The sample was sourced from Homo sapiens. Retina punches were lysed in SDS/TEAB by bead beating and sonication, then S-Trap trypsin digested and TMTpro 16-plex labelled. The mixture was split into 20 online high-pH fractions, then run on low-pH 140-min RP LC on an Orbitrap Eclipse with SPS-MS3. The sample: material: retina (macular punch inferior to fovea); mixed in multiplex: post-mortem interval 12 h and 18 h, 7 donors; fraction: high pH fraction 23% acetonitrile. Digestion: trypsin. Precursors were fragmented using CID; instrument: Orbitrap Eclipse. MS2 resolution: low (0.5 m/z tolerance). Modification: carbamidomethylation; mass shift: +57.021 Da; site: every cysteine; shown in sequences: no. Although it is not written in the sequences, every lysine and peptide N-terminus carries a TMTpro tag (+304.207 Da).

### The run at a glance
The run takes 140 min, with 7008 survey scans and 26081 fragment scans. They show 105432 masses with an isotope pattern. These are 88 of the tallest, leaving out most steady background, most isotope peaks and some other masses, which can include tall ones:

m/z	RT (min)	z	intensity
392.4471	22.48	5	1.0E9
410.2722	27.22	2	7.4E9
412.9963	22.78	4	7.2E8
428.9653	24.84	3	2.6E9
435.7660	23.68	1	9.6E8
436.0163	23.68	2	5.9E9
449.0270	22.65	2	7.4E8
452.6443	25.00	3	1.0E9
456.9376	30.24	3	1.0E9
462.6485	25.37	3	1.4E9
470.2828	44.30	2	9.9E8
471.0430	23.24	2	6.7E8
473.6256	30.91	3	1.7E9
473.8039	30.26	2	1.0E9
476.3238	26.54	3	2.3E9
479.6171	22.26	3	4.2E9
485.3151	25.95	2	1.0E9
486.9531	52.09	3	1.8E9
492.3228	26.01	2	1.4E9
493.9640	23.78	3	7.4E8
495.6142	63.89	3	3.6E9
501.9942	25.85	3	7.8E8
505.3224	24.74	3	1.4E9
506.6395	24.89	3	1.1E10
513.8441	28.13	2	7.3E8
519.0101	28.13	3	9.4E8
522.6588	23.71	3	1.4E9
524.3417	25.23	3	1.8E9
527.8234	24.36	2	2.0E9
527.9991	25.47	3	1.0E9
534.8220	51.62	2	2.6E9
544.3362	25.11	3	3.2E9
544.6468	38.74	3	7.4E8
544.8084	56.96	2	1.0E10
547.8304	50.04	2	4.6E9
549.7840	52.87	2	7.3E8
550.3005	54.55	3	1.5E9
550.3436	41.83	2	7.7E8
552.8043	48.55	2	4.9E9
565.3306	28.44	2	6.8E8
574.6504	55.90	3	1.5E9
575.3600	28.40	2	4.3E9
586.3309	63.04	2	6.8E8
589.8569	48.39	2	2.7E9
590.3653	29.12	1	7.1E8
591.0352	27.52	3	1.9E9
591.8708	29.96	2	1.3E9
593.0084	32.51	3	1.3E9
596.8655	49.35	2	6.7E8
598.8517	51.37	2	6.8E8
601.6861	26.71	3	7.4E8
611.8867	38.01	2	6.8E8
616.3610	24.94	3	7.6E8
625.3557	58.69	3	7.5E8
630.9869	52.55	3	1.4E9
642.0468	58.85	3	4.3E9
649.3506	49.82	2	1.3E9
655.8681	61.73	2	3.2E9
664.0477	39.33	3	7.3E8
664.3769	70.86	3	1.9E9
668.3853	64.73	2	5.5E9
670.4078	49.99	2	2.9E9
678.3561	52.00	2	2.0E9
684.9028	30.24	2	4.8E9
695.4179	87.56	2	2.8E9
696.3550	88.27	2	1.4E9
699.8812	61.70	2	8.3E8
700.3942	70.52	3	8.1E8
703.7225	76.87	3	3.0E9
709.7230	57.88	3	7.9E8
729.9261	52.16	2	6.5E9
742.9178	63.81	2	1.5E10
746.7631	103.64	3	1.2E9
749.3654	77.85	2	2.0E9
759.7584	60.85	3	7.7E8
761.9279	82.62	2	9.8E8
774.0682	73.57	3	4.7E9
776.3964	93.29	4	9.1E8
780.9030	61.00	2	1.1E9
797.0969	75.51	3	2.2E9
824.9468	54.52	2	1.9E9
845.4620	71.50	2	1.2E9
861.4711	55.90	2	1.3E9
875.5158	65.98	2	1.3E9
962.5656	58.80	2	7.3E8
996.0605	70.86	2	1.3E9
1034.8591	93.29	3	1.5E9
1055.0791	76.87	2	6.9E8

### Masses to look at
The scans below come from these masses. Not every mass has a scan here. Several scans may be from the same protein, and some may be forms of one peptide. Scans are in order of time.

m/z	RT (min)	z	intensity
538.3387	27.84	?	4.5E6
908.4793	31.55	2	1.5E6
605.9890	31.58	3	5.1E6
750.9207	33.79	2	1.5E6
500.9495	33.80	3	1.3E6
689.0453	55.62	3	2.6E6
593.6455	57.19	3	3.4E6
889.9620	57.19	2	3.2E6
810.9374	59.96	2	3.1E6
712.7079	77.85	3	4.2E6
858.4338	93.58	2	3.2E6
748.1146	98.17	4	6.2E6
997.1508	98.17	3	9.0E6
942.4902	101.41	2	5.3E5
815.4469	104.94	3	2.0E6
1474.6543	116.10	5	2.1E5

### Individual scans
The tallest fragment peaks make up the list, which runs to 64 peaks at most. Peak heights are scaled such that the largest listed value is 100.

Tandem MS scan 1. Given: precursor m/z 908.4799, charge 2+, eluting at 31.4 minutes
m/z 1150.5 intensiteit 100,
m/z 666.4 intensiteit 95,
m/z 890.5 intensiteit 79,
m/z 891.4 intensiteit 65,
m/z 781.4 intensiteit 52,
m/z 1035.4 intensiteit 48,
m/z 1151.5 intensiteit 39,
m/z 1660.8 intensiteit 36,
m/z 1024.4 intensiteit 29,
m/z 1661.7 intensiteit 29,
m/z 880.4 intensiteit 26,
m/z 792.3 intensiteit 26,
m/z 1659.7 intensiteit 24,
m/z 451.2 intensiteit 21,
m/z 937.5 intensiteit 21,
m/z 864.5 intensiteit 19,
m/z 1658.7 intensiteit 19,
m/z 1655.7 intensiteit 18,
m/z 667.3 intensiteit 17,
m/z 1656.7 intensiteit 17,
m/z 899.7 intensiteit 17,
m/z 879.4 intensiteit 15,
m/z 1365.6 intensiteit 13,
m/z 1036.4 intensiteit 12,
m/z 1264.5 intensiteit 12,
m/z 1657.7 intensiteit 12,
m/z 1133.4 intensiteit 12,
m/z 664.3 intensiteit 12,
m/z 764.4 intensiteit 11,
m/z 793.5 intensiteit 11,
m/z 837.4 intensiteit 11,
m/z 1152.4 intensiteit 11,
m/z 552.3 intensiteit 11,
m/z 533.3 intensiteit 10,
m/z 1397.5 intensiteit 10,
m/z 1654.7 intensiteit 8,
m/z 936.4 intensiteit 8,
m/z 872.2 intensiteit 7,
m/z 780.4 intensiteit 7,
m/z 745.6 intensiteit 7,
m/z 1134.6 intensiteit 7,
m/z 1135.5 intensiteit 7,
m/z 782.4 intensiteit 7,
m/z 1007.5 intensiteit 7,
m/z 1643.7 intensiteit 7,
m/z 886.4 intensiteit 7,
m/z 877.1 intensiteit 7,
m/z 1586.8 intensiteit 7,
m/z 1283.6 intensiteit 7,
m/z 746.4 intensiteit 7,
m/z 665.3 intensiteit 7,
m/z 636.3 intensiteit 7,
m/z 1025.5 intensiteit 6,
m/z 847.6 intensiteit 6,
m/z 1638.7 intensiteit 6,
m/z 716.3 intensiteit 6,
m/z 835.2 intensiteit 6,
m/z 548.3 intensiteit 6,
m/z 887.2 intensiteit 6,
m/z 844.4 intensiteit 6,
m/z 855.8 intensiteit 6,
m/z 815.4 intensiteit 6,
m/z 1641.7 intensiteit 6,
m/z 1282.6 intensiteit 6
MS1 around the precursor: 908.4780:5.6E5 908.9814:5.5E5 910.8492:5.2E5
Top hit: NNMQSGVN(deam)NTK (probable)
Protein: NADH dehydrogenase [ubiquinone] iron-sulfur protein 4, mitochondrial (NDUFS4, O43181)
Fragment ions: 451.2 y1, 552.3 y2, 666.4 y3, 781.4 y4, 880.4 y5, 937.5 y6, 1024.4 y7, 1283.6 y9, 1397.5 y10, 533.3 b2, 664.3 b3, 792.3 b4, 879.4 b5, 936.4 b6, 1035.4 b7, 1150.5 b8, 1264.5 b9, 1365.6 b10, 1133.4 b8-NH3, 636.3 a3, 764.4 a4 or y4-NH3, 899.7 precursor-H2O++, 667.3 y3 13C, 782.4 y4 13C, 793.5 b4 13C, 1025.5 y7 13C, 1036.4 b7 13C, 1151.5 b8 13C

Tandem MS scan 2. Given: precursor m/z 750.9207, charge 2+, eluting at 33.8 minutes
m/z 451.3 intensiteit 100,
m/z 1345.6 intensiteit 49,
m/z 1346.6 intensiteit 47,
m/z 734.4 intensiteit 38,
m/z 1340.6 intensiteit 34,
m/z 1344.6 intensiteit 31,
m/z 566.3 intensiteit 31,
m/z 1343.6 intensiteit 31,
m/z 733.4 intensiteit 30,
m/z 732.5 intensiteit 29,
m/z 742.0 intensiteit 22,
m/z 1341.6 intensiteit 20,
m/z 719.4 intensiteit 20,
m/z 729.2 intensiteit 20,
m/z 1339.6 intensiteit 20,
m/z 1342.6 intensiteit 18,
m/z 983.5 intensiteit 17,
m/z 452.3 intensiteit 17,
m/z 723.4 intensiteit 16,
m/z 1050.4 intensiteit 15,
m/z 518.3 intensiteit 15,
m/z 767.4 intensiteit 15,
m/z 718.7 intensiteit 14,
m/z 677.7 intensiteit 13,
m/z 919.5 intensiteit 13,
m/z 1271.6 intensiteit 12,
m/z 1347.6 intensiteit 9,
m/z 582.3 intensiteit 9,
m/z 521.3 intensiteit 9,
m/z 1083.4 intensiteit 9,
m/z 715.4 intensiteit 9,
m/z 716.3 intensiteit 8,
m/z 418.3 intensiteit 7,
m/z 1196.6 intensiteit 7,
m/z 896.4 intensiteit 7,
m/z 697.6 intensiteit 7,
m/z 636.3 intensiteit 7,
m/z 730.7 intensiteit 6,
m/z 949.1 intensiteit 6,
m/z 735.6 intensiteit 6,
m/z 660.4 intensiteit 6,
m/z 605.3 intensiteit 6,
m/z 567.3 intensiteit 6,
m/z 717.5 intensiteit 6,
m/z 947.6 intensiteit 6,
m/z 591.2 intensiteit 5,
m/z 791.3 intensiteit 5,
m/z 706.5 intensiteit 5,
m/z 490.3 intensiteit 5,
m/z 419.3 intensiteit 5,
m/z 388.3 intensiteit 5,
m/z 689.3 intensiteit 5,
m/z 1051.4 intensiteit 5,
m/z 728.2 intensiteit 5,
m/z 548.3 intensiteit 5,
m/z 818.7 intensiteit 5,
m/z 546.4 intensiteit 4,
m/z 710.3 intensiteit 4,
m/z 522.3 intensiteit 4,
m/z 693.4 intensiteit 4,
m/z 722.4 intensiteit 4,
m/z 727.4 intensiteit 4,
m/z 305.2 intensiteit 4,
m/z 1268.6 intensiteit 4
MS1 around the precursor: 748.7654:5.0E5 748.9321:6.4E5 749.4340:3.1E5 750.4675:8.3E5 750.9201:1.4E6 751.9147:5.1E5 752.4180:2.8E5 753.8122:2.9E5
Top hit: GGVSEGQMK (secure)
Protein: Protein argonaute-4 (AGO4, Q9HCK5)
Fragment ions: 451.3 y1, 582.3 y2, 710.3 y3, 767.4 y4, 896.4 y5, 983.5 y6, 419.3 b2, 518.3 b3, 605.3 b4, 734.4 b5, 791.3 b6, 919.5 b7, 1050.4 b8, 693.4 y3-NH3, 490.3 a3, 706.5 a5, 742.0 precursor-H2O++, 452.3 y1 13C, 735.6 b5 13C, 1051.4 b8 13C

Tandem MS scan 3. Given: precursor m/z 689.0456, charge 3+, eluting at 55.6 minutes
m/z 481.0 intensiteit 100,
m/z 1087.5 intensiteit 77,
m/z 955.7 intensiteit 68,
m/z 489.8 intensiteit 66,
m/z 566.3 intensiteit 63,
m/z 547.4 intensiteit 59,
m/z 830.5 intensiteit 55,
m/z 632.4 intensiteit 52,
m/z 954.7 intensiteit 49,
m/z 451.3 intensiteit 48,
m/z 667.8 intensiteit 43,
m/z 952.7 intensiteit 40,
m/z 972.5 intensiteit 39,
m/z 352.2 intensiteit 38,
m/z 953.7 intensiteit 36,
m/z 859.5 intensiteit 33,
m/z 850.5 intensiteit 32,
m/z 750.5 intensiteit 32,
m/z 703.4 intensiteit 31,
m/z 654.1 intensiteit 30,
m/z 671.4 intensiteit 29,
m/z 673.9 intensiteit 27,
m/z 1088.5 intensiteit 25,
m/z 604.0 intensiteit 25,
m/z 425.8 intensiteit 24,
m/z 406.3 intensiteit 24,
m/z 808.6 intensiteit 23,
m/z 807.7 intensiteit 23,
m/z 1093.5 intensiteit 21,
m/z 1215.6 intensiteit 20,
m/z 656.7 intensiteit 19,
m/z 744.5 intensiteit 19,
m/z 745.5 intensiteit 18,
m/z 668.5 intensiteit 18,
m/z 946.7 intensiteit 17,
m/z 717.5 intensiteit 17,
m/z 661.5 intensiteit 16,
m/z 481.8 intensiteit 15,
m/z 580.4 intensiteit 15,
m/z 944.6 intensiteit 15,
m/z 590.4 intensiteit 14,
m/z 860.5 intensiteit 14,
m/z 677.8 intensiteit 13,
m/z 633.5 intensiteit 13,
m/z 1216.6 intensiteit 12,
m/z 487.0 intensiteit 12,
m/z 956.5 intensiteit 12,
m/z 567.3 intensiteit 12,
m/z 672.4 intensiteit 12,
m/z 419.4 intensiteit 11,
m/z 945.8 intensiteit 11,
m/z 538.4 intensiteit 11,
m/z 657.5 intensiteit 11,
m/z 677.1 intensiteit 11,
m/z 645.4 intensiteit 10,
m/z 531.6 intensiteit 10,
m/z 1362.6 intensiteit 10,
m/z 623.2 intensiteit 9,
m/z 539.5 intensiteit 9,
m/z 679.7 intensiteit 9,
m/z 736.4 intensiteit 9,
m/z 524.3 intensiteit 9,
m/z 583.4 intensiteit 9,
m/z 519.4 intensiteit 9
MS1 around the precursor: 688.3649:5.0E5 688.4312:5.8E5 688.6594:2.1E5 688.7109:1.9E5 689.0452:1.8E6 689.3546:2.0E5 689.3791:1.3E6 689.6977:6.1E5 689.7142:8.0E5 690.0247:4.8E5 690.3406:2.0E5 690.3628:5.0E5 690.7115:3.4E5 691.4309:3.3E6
Top hit: TPELNLDQFHDK (secure)
Protein: Calnexin (CANX, P27824)
Fragment ions: 451.3 y1, 566.3 y2, 703.4 y3, 352.2 y3++, 850.5 y4, 425.8 y4++, 489.8 y5++, 1093.5 y6, 547.4 y6++, 604.0 y7++, 717.5 y9++, 830.5 y11++, 406.3 b1, 632.4 b3, 859.5 b5, 972.5 b6, 487.0 b6++, 1087.5 b7, 1215.6 b8, 1362.6 b9, 750.5 b10++, 538.4 y6-H2O++, 567.3 y2 13C, 633.5 b3 13C, 860.5 b5 13C, 1088.5 b7 13C, 1216.6 b8 13C

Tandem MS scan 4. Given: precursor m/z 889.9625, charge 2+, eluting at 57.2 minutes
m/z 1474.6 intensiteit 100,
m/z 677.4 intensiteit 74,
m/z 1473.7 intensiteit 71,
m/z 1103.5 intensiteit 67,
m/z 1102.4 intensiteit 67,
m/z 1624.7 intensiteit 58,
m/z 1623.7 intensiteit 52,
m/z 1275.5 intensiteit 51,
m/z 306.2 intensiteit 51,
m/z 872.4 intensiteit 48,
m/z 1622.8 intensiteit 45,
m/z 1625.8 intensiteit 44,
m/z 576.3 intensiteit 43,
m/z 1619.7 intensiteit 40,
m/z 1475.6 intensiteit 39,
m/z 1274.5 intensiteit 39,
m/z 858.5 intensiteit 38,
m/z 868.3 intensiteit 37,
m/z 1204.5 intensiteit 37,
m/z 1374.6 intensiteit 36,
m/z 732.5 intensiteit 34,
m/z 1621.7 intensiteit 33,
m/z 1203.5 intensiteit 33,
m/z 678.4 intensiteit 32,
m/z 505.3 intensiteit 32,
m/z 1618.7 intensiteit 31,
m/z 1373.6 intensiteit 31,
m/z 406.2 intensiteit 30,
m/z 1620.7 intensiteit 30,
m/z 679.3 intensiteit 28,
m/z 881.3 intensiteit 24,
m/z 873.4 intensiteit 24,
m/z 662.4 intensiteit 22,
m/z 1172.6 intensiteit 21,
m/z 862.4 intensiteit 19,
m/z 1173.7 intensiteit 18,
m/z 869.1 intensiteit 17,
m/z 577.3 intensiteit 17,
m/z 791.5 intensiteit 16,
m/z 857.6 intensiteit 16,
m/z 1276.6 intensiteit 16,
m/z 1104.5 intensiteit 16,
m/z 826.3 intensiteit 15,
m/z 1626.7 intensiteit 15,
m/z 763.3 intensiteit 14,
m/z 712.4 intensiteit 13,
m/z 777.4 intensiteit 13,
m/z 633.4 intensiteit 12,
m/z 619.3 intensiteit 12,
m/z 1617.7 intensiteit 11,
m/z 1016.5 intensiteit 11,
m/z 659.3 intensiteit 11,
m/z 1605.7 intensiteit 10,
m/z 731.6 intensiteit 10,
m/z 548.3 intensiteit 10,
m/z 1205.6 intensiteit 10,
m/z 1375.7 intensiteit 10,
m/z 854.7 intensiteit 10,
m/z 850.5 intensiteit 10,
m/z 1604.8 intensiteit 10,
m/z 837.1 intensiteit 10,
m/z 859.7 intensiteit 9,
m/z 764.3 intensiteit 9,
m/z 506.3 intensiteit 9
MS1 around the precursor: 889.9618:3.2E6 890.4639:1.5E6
Top hit: TVATPNQGVWDMR (secure)
Protein: Protein argonaute-4 (AGO4, Q9HCK5)
Fragment ions: 306.2 y2, 763.3 y6, 1102.4 y9, 1203.5 y10, 1274.5 y11, 1373.6 y12, 406.2 b1, 505.3 b2, 576.3 b3, 677.4 b4, 1016.5 b7, 1172.6 b9, 1473.7 b11, 1604.8 b12, 659.3 b4-H2O, 548.3 a3, 506.3 b2 13C, 577.3 b3 13C, 678.4 b4 13C, 1173.7 b9 13C, 1605.7 b12 13C

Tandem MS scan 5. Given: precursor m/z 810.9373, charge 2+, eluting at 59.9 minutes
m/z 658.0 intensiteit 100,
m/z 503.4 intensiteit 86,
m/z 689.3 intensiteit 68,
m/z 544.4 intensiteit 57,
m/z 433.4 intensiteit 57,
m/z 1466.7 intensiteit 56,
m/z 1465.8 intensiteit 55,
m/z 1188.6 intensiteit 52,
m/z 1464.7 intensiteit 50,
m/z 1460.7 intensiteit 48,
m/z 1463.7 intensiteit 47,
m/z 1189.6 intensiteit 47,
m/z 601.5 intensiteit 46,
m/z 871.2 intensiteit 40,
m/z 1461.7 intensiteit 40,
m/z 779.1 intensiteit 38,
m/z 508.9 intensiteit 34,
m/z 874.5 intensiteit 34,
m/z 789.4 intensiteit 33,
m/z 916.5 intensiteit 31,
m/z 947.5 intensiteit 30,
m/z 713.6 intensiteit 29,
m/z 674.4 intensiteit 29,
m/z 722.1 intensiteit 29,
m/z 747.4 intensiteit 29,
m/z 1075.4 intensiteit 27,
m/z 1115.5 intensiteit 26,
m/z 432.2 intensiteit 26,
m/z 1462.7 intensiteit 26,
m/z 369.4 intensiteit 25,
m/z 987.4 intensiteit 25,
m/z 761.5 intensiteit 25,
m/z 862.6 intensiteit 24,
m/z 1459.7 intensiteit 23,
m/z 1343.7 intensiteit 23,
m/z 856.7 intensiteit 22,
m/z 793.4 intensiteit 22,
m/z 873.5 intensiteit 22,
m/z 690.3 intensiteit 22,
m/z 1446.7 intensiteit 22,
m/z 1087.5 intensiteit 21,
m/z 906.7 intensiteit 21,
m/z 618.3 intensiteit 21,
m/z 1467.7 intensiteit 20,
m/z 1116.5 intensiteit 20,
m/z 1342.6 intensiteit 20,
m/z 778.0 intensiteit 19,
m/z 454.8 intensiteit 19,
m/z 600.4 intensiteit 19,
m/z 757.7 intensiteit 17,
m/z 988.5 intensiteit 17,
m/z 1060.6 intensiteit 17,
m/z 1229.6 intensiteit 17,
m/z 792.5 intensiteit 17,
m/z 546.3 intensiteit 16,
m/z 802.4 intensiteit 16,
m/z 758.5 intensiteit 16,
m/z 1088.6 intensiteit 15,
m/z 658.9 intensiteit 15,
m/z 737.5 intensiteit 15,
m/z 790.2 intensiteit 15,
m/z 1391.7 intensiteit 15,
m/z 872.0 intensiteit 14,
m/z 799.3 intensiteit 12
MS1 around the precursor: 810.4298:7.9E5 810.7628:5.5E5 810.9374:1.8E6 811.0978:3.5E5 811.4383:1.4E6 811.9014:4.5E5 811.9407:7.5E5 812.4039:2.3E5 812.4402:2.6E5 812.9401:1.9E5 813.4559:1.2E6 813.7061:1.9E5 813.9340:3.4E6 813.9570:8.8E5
Top hit: QLQSIWEQER (secure)
Protein: Phosphatidylinositol 4-kinase beta (PI4KB, Q9UBF8)
Fragment ions: 432.2 y3, 747.4 y5, 947.5 y7, 1075.4 y8, 1188.6 y9, 433.4 b1, 546.3 b2, 674.4 b3, 761.5 b4, 874.5 b5, 1060.6 b6, 1446.7 b9

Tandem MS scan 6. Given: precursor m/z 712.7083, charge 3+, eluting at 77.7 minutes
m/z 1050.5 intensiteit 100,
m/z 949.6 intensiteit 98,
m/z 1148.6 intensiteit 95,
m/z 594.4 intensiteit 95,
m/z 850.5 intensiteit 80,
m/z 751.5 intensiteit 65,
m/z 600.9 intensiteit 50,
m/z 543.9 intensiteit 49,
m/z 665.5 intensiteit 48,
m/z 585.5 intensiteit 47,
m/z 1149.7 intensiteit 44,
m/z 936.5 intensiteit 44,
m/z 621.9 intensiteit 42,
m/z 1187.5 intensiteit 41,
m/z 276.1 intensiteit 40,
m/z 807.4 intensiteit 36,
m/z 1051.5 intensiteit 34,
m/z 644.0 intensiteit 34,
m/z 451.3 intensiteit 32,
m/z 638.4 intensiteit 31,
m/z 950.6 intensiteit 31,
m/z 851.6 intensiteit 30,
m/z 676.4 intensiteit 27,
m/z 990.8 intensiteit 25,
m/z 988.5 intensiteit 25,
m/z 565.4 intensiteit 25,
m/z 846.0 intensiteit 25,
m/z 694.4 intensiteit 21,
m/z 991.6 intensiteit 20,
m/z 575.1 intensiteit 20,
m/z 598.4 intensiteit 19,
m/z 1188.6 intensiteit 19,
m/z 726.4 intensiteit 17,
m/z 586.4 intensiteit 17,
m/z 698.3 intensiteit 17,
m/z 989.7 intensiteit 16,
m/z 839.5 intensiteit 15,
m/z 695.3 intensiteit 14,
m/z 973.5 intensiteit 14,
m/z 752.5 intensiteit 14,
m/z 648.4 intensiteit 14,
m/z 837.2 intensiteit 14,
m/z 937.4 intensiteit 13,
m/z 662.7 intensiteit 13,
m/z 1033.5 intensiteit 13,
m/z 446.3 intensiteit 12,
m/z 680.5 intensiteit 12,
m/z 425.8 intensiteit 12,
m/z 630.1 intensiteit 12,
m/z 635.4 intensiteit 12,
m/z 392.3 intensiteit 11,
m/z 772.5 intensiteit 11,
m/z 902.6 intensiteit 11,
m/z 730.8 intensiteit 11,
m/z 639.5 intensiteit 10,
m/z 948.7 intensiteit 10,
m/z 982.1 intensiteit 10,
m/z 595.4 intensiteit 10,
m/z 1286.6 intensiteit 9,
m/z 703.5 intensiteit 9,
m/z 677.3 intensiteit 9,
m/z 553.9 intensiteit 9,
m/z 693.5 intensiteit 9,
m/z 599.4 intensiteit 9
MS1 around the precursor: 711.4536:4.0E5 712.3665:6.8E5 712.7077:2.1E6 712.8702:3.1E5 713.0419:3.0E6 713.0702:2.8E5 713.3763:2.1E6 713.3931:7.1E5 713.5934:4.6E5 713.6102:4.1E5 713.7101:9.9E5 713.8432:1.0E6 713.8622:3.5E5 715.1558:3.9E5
Top hit: EFGIVVHNEMTELTGR (secure)
Protein: Protein argonaute-4 (AGO4, Q9HCK5)
Fragment ions: 446.3 y4, 676.4 y6, 807.4 y7, 936.5 y8, 1050.5 y9, 1187.5 y10, 594.4 y10++, 1286.6 y11, 644.0 y11++, 693.5 y12++, 638.4 b3, 751.5 b4, 850.5 b5, 949.6 b6, 543.9 b7++, 600.9 b8++, 665.5 b9++, 730.8 b10++, 846.0 b12++, 902.6 b13++, 1033.5 y9-NH3, 772.5 b11-H2O++, 837.2 b12-H2O++, 639.5 b3 13C, 677.3 y6 13C, 752.5 b4 13C, 851.6 b5 13C, 937.4 y8 13C, 950.6 b6 13C, 1051.5 y9 13C, 1188.6 y10 13C

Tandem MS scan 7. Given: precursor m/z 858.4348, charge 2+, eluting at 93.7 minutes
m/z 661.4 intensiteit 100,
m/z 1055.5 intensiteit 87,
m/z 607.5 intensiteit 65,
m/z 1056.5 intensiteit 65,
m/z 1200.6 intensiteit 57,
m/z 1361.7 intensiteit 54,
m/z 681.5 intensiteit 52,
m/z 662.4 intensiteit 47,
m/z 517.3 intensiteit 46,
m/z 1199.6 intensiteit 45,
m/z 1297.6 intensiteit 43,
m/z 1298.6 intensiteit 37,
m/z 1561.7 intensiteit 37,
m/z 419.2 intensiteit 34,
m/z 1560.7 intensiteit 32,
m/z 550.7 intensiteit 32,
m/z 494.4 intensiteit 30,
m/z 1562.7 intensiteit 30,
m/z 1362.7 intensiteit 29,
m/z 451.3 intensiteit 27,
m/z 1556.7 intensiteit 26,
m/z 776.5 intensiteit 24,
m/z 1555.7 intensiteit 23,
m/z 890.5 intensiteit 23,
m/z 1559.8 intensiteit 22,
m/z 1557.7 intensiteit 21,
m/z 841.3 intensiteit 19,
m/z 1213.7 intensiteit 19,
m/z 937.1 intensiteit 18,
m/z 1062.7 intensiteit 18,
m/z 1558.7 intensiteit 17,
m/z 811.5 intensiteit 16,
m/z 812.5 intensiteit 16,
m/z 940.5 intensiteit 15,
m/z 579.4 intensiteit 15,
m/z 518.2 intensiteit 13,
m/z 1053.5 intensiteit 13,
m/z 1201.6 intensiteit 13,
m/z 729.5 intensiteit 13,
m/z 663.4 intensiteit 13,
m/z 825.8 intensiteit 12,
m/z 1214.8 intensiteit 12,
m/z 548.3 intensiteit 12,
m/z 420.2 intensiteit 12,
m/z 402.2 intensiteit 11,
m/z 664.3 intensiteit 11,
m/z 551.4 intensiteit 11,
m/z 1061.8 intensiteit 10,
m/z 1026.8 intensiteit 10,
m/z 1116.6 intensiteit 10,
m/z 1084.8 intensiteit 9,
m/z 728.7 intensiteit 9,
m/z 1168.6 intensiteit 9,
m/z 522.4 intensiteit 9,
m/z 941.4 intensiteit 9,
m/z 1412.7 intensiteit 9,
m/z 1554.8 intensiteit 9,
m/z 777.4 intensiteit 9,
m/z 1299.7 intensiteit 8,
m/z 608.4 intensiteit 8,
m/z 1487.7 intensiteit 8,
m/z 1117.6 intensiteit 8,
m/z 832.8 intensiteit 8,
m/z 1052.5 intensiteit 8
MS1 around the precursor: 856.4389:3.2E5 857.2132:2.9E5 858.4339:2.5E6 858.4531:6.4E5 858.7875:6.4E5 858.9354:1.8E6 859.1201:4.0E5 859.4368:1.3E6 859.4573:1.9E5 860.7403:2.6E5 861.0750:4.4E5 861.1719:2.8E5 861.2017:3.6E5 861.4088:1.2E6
Top hit: PDFFEDLEPFR (secure)
Protein: Calnexin (CANX, P27824)
Fragment ions: 419.2 y3, 548.3 y4, 661.4 y5, 776.5 y6, 1052.5 y8, 1199.6 y9, 402.2 b1, 517.3 b2, 664.3 b3, 811.5 b4, 940.5 b5, 1055.5 b6, 1168.6 b7, 1297.6 b8, 420.2 y3 13C, 518.2 b2 13C, 662.4 y5 13C, 777.4 y6 13C, 941.4 b5 13C, 1056.5 b6 13C, 1298.6 b8 13C

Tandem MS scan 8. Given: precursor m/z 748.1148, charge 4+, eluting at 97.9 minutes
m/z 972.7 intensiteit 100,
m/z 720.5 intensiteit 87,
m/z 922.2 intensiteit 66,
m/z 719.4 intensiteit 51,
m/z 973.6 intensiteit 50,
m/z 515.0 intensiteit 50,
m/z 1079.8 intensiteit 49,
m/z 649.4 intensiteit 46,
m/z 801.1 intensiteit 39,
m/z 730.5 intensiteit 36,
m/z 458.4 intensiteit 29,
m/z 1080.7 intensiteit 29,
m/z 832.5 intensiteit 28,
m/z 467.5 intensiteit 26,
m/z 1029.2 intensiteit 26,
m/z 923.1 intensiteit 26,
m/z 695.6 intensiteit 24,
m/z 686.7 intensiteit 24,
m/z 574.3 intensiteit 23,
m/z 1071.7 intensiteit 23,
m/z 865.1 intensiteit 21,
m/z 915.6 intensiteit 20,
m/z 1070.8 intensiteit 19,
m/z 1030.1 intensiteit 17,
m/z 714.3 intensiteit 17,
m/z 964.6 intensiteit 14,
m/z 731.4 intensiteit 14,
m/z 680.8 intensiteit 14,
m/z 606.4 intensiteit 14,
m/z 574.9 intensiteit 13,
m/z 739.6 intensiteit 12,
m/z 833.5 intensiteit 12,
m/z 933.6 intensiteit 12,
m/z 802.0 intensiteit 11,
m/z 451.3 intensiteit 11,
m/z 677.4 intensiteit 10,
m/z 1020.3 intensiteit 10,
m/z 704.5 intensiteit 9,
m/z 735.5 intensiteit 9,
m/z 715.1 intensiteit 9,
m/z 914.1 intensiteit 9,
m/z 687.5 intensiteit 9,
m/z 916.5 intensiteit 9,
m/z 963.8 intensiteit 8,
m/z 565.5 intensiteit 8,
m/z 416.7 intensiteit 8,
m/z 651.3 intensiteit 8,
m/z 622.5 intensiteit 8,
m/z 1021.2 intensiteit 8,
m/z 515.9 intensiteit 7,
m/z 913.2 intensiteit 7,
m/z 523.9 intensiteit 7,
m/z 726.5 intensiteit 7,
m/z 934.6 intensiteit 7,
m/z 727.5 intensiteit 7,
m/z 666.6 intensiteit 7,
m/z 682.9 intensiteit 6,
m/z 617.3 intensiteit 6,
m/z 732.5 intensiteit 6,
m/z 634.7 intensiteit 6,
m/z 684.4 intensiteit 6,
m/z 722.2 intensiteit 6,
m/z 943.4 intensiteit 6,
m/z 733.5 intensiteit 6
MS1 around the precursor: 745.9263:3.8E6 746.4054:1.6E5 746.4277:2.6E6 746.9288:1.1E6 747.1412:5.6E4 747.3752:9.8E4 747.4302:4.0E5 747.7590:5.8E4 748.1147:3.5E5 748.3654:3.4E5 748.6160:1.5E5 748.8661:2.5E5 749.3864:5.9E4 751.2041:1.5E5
Top hit: EGDIITLTNQIDENWYEGMLHGH (secure)
Protein: Endophilin-A1 (SH3GL2, Q99962)
Fragment ions: 651.3 y6, 943.4 y8, 801.1 y13++, 972.7 y16++, 1029.2 y17++, 1079.8 y18++, 720.5 y18+++, 606.4 b3, 719.4 b4, 832.5 b5, 933.6 b6, 915.6 b6-H2O, 686.7 y11++ or y17+++, 865.1 y14++ or b13-H2O++, 922.2 y15++ or b14-H2O++, 833.5 b5 13C, 916.5 b6-H2O 13C, 934.6 b6 13C

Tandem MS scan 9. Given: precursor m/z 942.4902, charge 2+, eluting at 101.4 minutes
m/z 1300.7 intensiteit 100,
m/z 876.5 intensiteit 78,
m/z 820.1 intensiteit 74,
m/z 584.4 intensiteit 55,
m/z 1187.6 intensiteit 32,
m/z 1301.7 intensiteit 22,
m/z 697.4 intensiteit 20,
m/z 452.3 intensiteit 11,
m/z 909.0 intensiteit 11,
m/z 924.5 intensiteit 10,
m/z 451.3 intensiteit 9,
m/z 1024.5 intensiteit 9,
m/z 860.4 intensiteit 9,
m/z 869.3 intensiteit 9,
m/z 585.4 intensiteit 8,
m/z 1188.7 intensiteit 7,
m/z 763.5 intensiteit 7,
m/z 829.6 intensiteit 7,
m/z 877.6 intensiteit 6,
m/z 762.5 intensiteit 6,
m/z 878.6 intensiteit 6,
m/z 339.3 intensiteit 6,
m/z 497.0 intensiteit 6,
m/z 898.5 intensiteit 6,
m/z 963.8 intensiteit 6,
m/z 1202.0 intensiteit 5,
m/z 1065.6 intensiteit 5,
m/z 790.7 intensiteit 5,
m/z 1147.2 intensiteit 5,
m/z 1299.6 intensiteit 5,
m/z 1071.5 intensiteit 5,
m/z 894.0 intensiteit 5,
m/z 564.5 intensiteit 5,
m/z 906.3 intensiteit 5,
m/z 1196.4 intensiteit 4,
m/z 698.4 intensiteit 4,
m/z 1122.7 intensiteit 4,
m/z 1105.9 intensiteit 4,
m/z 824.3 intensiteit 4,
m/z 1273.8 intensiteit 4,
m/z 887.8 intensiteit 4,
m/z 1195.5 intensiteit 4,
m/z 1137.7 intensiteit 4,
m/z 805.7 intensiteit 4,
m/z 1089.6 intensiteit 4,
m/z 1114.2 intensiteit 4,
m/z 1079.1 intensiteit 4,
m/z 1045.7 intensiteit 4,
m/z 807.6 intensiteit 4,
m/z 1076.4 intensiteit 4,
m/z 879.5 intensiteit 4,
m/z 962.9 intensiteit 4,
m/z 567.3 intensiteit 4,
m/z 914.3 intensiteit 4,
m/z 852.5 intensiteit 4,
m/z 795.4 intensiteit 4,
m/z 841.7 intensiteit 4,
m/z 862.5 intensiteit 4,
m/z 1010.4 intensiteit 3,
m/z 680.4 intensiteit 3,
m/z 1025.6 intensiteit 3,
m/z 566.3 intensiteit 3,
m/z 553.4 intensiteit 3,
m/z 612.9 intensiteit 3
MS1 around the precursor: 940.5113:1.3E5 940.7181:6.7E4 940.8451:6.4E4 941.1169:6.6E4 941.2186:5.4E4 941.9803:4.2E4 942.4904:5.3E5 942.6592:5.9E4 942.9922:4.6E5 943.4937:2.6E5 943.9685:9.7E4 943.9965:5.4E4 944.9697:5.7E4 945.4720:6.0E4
Top hit: NEDVDFYLPQLLN (probable)
Protein: Phosphatidylinositol 4-kinase beta (PI4KB, Q9UBF8)
Fragment ions: 584.4 y5, 697.4 y6, 1122.7 y9, 762.5 b4, 1024.5 b6, 1187.6 b7, 1300.7 b8, 566.3 y5-H2O, 567.3 y5-NH3, 680.4 y6-NH3, 860.4 b5-NH3, 585.4 y5 13C, 698.4 y6 13C, 1025.6 b6 13C, 1188.7 b7 13C, 1301.7 b8 13C

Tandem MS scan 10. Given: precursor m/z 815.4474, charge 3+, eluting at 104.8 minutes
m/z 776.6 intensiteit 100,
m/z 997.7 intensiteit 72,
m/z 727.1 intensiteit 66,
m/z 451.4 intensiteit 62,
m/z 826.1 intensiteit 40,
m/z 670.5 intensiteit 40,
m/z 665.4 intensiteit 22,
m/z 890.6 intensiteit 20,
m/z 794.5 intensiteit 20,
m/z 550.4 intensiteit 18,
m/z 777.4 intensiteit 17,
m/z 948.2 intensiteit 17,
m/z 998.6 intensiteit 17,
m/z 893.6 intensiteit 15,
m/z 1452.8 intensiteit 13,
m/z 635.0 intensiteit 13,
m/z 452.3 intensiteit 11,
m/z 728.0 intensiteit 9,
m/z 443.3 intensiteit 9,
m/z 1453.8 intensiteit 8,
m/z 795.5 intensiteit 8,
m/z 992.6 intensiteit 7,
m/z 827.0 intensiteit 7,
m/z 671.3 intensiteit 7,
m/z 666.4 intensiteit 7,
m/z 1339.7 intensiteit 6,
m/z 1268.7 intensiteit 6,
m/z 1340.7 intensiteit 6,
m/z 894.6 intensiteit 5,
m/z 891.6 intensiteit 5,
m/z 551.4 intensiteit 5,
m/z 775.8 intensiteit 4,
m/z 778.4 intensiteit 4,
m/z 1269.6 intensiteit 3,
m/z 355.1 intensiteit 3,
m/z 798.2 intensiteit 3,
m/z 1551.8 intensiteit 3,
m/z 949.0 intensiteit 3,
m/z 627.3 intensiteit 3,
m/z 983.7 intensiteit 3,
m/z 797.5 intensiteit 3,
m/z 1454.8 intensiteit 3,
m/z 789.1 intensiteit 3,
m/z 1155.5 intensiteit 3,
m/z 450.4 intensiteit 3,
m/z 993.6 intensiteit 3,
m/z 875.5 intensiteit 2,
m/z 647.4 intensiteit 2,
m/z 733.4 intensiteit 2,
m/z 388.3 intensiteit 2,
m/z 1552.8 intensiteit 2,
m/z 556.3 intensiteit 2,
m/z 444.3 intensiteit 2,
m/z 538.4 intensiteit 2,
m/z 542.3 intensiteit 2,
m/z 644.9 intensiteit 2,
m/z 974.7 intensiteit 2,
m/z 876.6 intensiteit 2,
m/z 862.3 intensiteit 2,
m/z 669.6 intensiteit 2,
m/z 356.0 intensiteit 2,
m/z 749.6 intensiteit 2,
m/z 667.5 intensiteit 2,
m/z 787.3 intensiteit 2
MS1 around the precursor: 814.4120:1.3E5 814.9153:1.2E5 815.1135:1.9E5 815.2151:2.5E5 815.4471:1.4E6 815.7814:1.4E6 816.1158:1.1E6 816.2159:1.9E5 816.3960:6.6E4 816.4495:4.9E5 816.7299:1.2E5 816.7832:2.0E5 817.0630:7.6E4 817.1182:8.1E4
Top hit: LEGEFCDIAIVVEDVK (secure)
Protein: Zinc finger and BTB domain-containing protein 14 (ZBTB14, O43829)
Fragment ions: 451.4 y1, 550.4 y2, 665.4 y3, 794.5 y4, 893.6 y5, 992.6 y6, 733.4 b4, 1155.5 b7, 1268.7 b8, 635.0 b8++, 1339.7 b9, 670.5 b9++, 1452.8 b10, 727.1 b10++, 1551.8 b11, 776.6 b11++, 826.1 b12++, 890.6 b13++, 948.2 b14++, 997.7 b15++, 647.4 y3-H2O, 875.5 y5-H2O, 452.3 y1 13C, 551.4 y2 13C, 666.4 y3 13C, 795.5 y4 13C, 894.6 y5 13C, 993.6 y6 13C, 1269.6 b8 13C, 1340.7 b9 13C, 1453.8 b10 13C, 1552.8 b11 13C

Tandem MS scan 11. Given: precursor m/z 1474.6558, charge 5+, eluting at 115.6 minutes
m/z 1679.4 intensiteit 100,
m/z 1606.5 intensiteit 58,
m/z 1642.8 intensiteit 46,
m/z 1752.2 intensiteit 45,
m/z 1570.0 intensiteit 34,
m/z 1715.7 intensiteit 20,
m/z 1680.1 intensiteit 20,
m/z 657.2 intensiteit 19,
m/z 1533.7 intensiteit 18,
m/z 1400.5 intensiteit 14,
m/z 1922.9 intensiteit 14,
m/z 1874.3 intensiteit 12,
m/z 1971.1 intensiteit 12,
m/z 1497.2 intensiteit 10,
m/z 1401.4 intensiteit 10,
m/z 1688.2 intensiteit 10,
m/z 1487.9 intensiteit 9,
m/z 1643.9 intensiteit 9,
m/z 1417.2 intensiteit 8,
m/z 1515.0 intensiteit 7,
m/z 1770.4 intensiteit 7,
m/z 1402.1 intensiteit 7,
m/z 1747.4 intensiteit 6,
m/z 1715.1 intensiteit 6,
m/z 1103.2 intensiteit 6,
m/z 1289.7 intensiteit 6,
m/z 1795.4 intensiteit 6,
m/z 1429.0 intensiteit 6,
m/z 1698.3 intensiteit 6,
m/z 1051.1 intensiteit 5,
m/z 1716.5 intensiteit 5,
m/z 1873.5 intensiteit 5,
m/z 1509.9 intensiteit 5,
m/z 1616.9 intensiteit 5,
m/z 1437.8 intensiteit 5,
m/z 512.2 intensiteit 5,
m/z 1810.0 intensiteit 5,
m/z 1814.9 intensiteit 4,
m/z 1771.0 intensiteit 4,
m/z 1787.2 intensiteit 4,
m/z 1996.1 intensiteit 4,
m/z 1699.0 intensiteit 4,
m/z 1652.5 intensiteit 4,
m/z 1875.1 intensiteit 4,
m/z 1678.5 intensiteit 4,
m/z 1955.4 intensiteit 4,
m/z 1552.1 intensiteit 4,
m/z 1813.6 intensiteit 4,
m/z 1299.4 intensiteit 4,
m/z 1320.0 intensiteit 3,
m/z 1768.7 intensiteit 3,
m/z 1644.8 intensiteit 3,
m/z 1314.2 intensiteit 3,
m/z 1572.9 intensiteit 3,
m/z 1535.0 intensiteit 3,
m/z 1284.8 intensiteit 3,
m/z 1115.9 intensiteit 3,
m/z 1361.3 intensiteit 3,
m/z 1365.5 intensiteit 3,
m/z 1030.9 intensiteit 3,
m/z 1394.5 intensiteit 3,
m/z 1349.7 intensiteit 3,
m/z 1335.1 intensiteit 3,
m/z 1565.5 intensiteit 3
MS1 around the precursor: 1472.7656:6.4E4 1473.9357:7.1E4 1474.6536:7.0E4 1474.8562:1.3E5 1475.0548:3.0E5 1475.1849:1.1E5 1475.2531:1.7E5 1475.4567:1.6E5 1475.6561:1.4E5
Top hit: unassigned

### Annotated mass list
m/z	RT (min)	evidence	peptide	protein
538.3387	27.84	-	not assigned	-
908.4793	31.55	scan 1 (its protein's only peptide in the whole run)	NNMQSGVN(deam)NTK	NDUFS4 (rests on one peptide)
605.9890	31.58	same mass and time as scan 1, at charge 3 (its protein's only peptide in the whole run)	NNMQSGVN(deam)NTK	NDUFS4 (rests on one peptide)
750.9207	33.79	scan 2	GGVSEGQMK	AGO4
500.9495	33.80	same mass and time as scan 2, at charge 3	GGVSEGQMK	AGO4
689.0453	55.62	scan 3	TPELNLDQFHDK	CANX
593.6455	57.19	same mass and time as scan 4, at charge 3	TVATPNQGVWDMR	AGO4
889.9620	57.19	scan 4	TVATPNQGVWDMR	AGO4
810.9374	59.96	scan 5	QLQSIWEQER	PI4KB
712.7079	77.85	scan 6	EFGIVVHNEMTELTGR	AGO4
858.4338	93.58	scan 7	PDFFEDLEPFR	CANX
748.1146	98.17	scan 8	EGDIITLTNQIDENWYEGMLHGH	SH3GL2
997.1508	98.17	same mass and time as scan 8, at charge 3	EGDIITLTNQIDENWYEGMLHGH	SH3GL2
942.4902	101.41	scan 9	NEDVDFYLPQLLN	PI4KB
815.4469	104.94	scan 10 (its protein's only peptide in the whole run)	LEGEFCDIAIVVEDVK	ZBTB14 (rests on one peptide)
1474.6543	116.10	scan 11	not assigned	-

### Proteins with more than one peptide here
- Scans 2, 4 and 6: 3 peptides of Protein argonaute-4 (AGO4, Q9HCK5). These scans cover residues 388-403, 418-430 and 671-679 of its 861 residues.
- Scans 3 and 7: 2 peptides of Calnexin (CANX, P27824). These scans cover residues 171-182 and 405-415 of its 592 residues.
- Scans 5 and 9: 2 peptides of Phosphatidylinositol 4-kinase beta (PI4KB, Q9UBF8). These scans cover residues 169-181 and 581-590 of its 816 residues.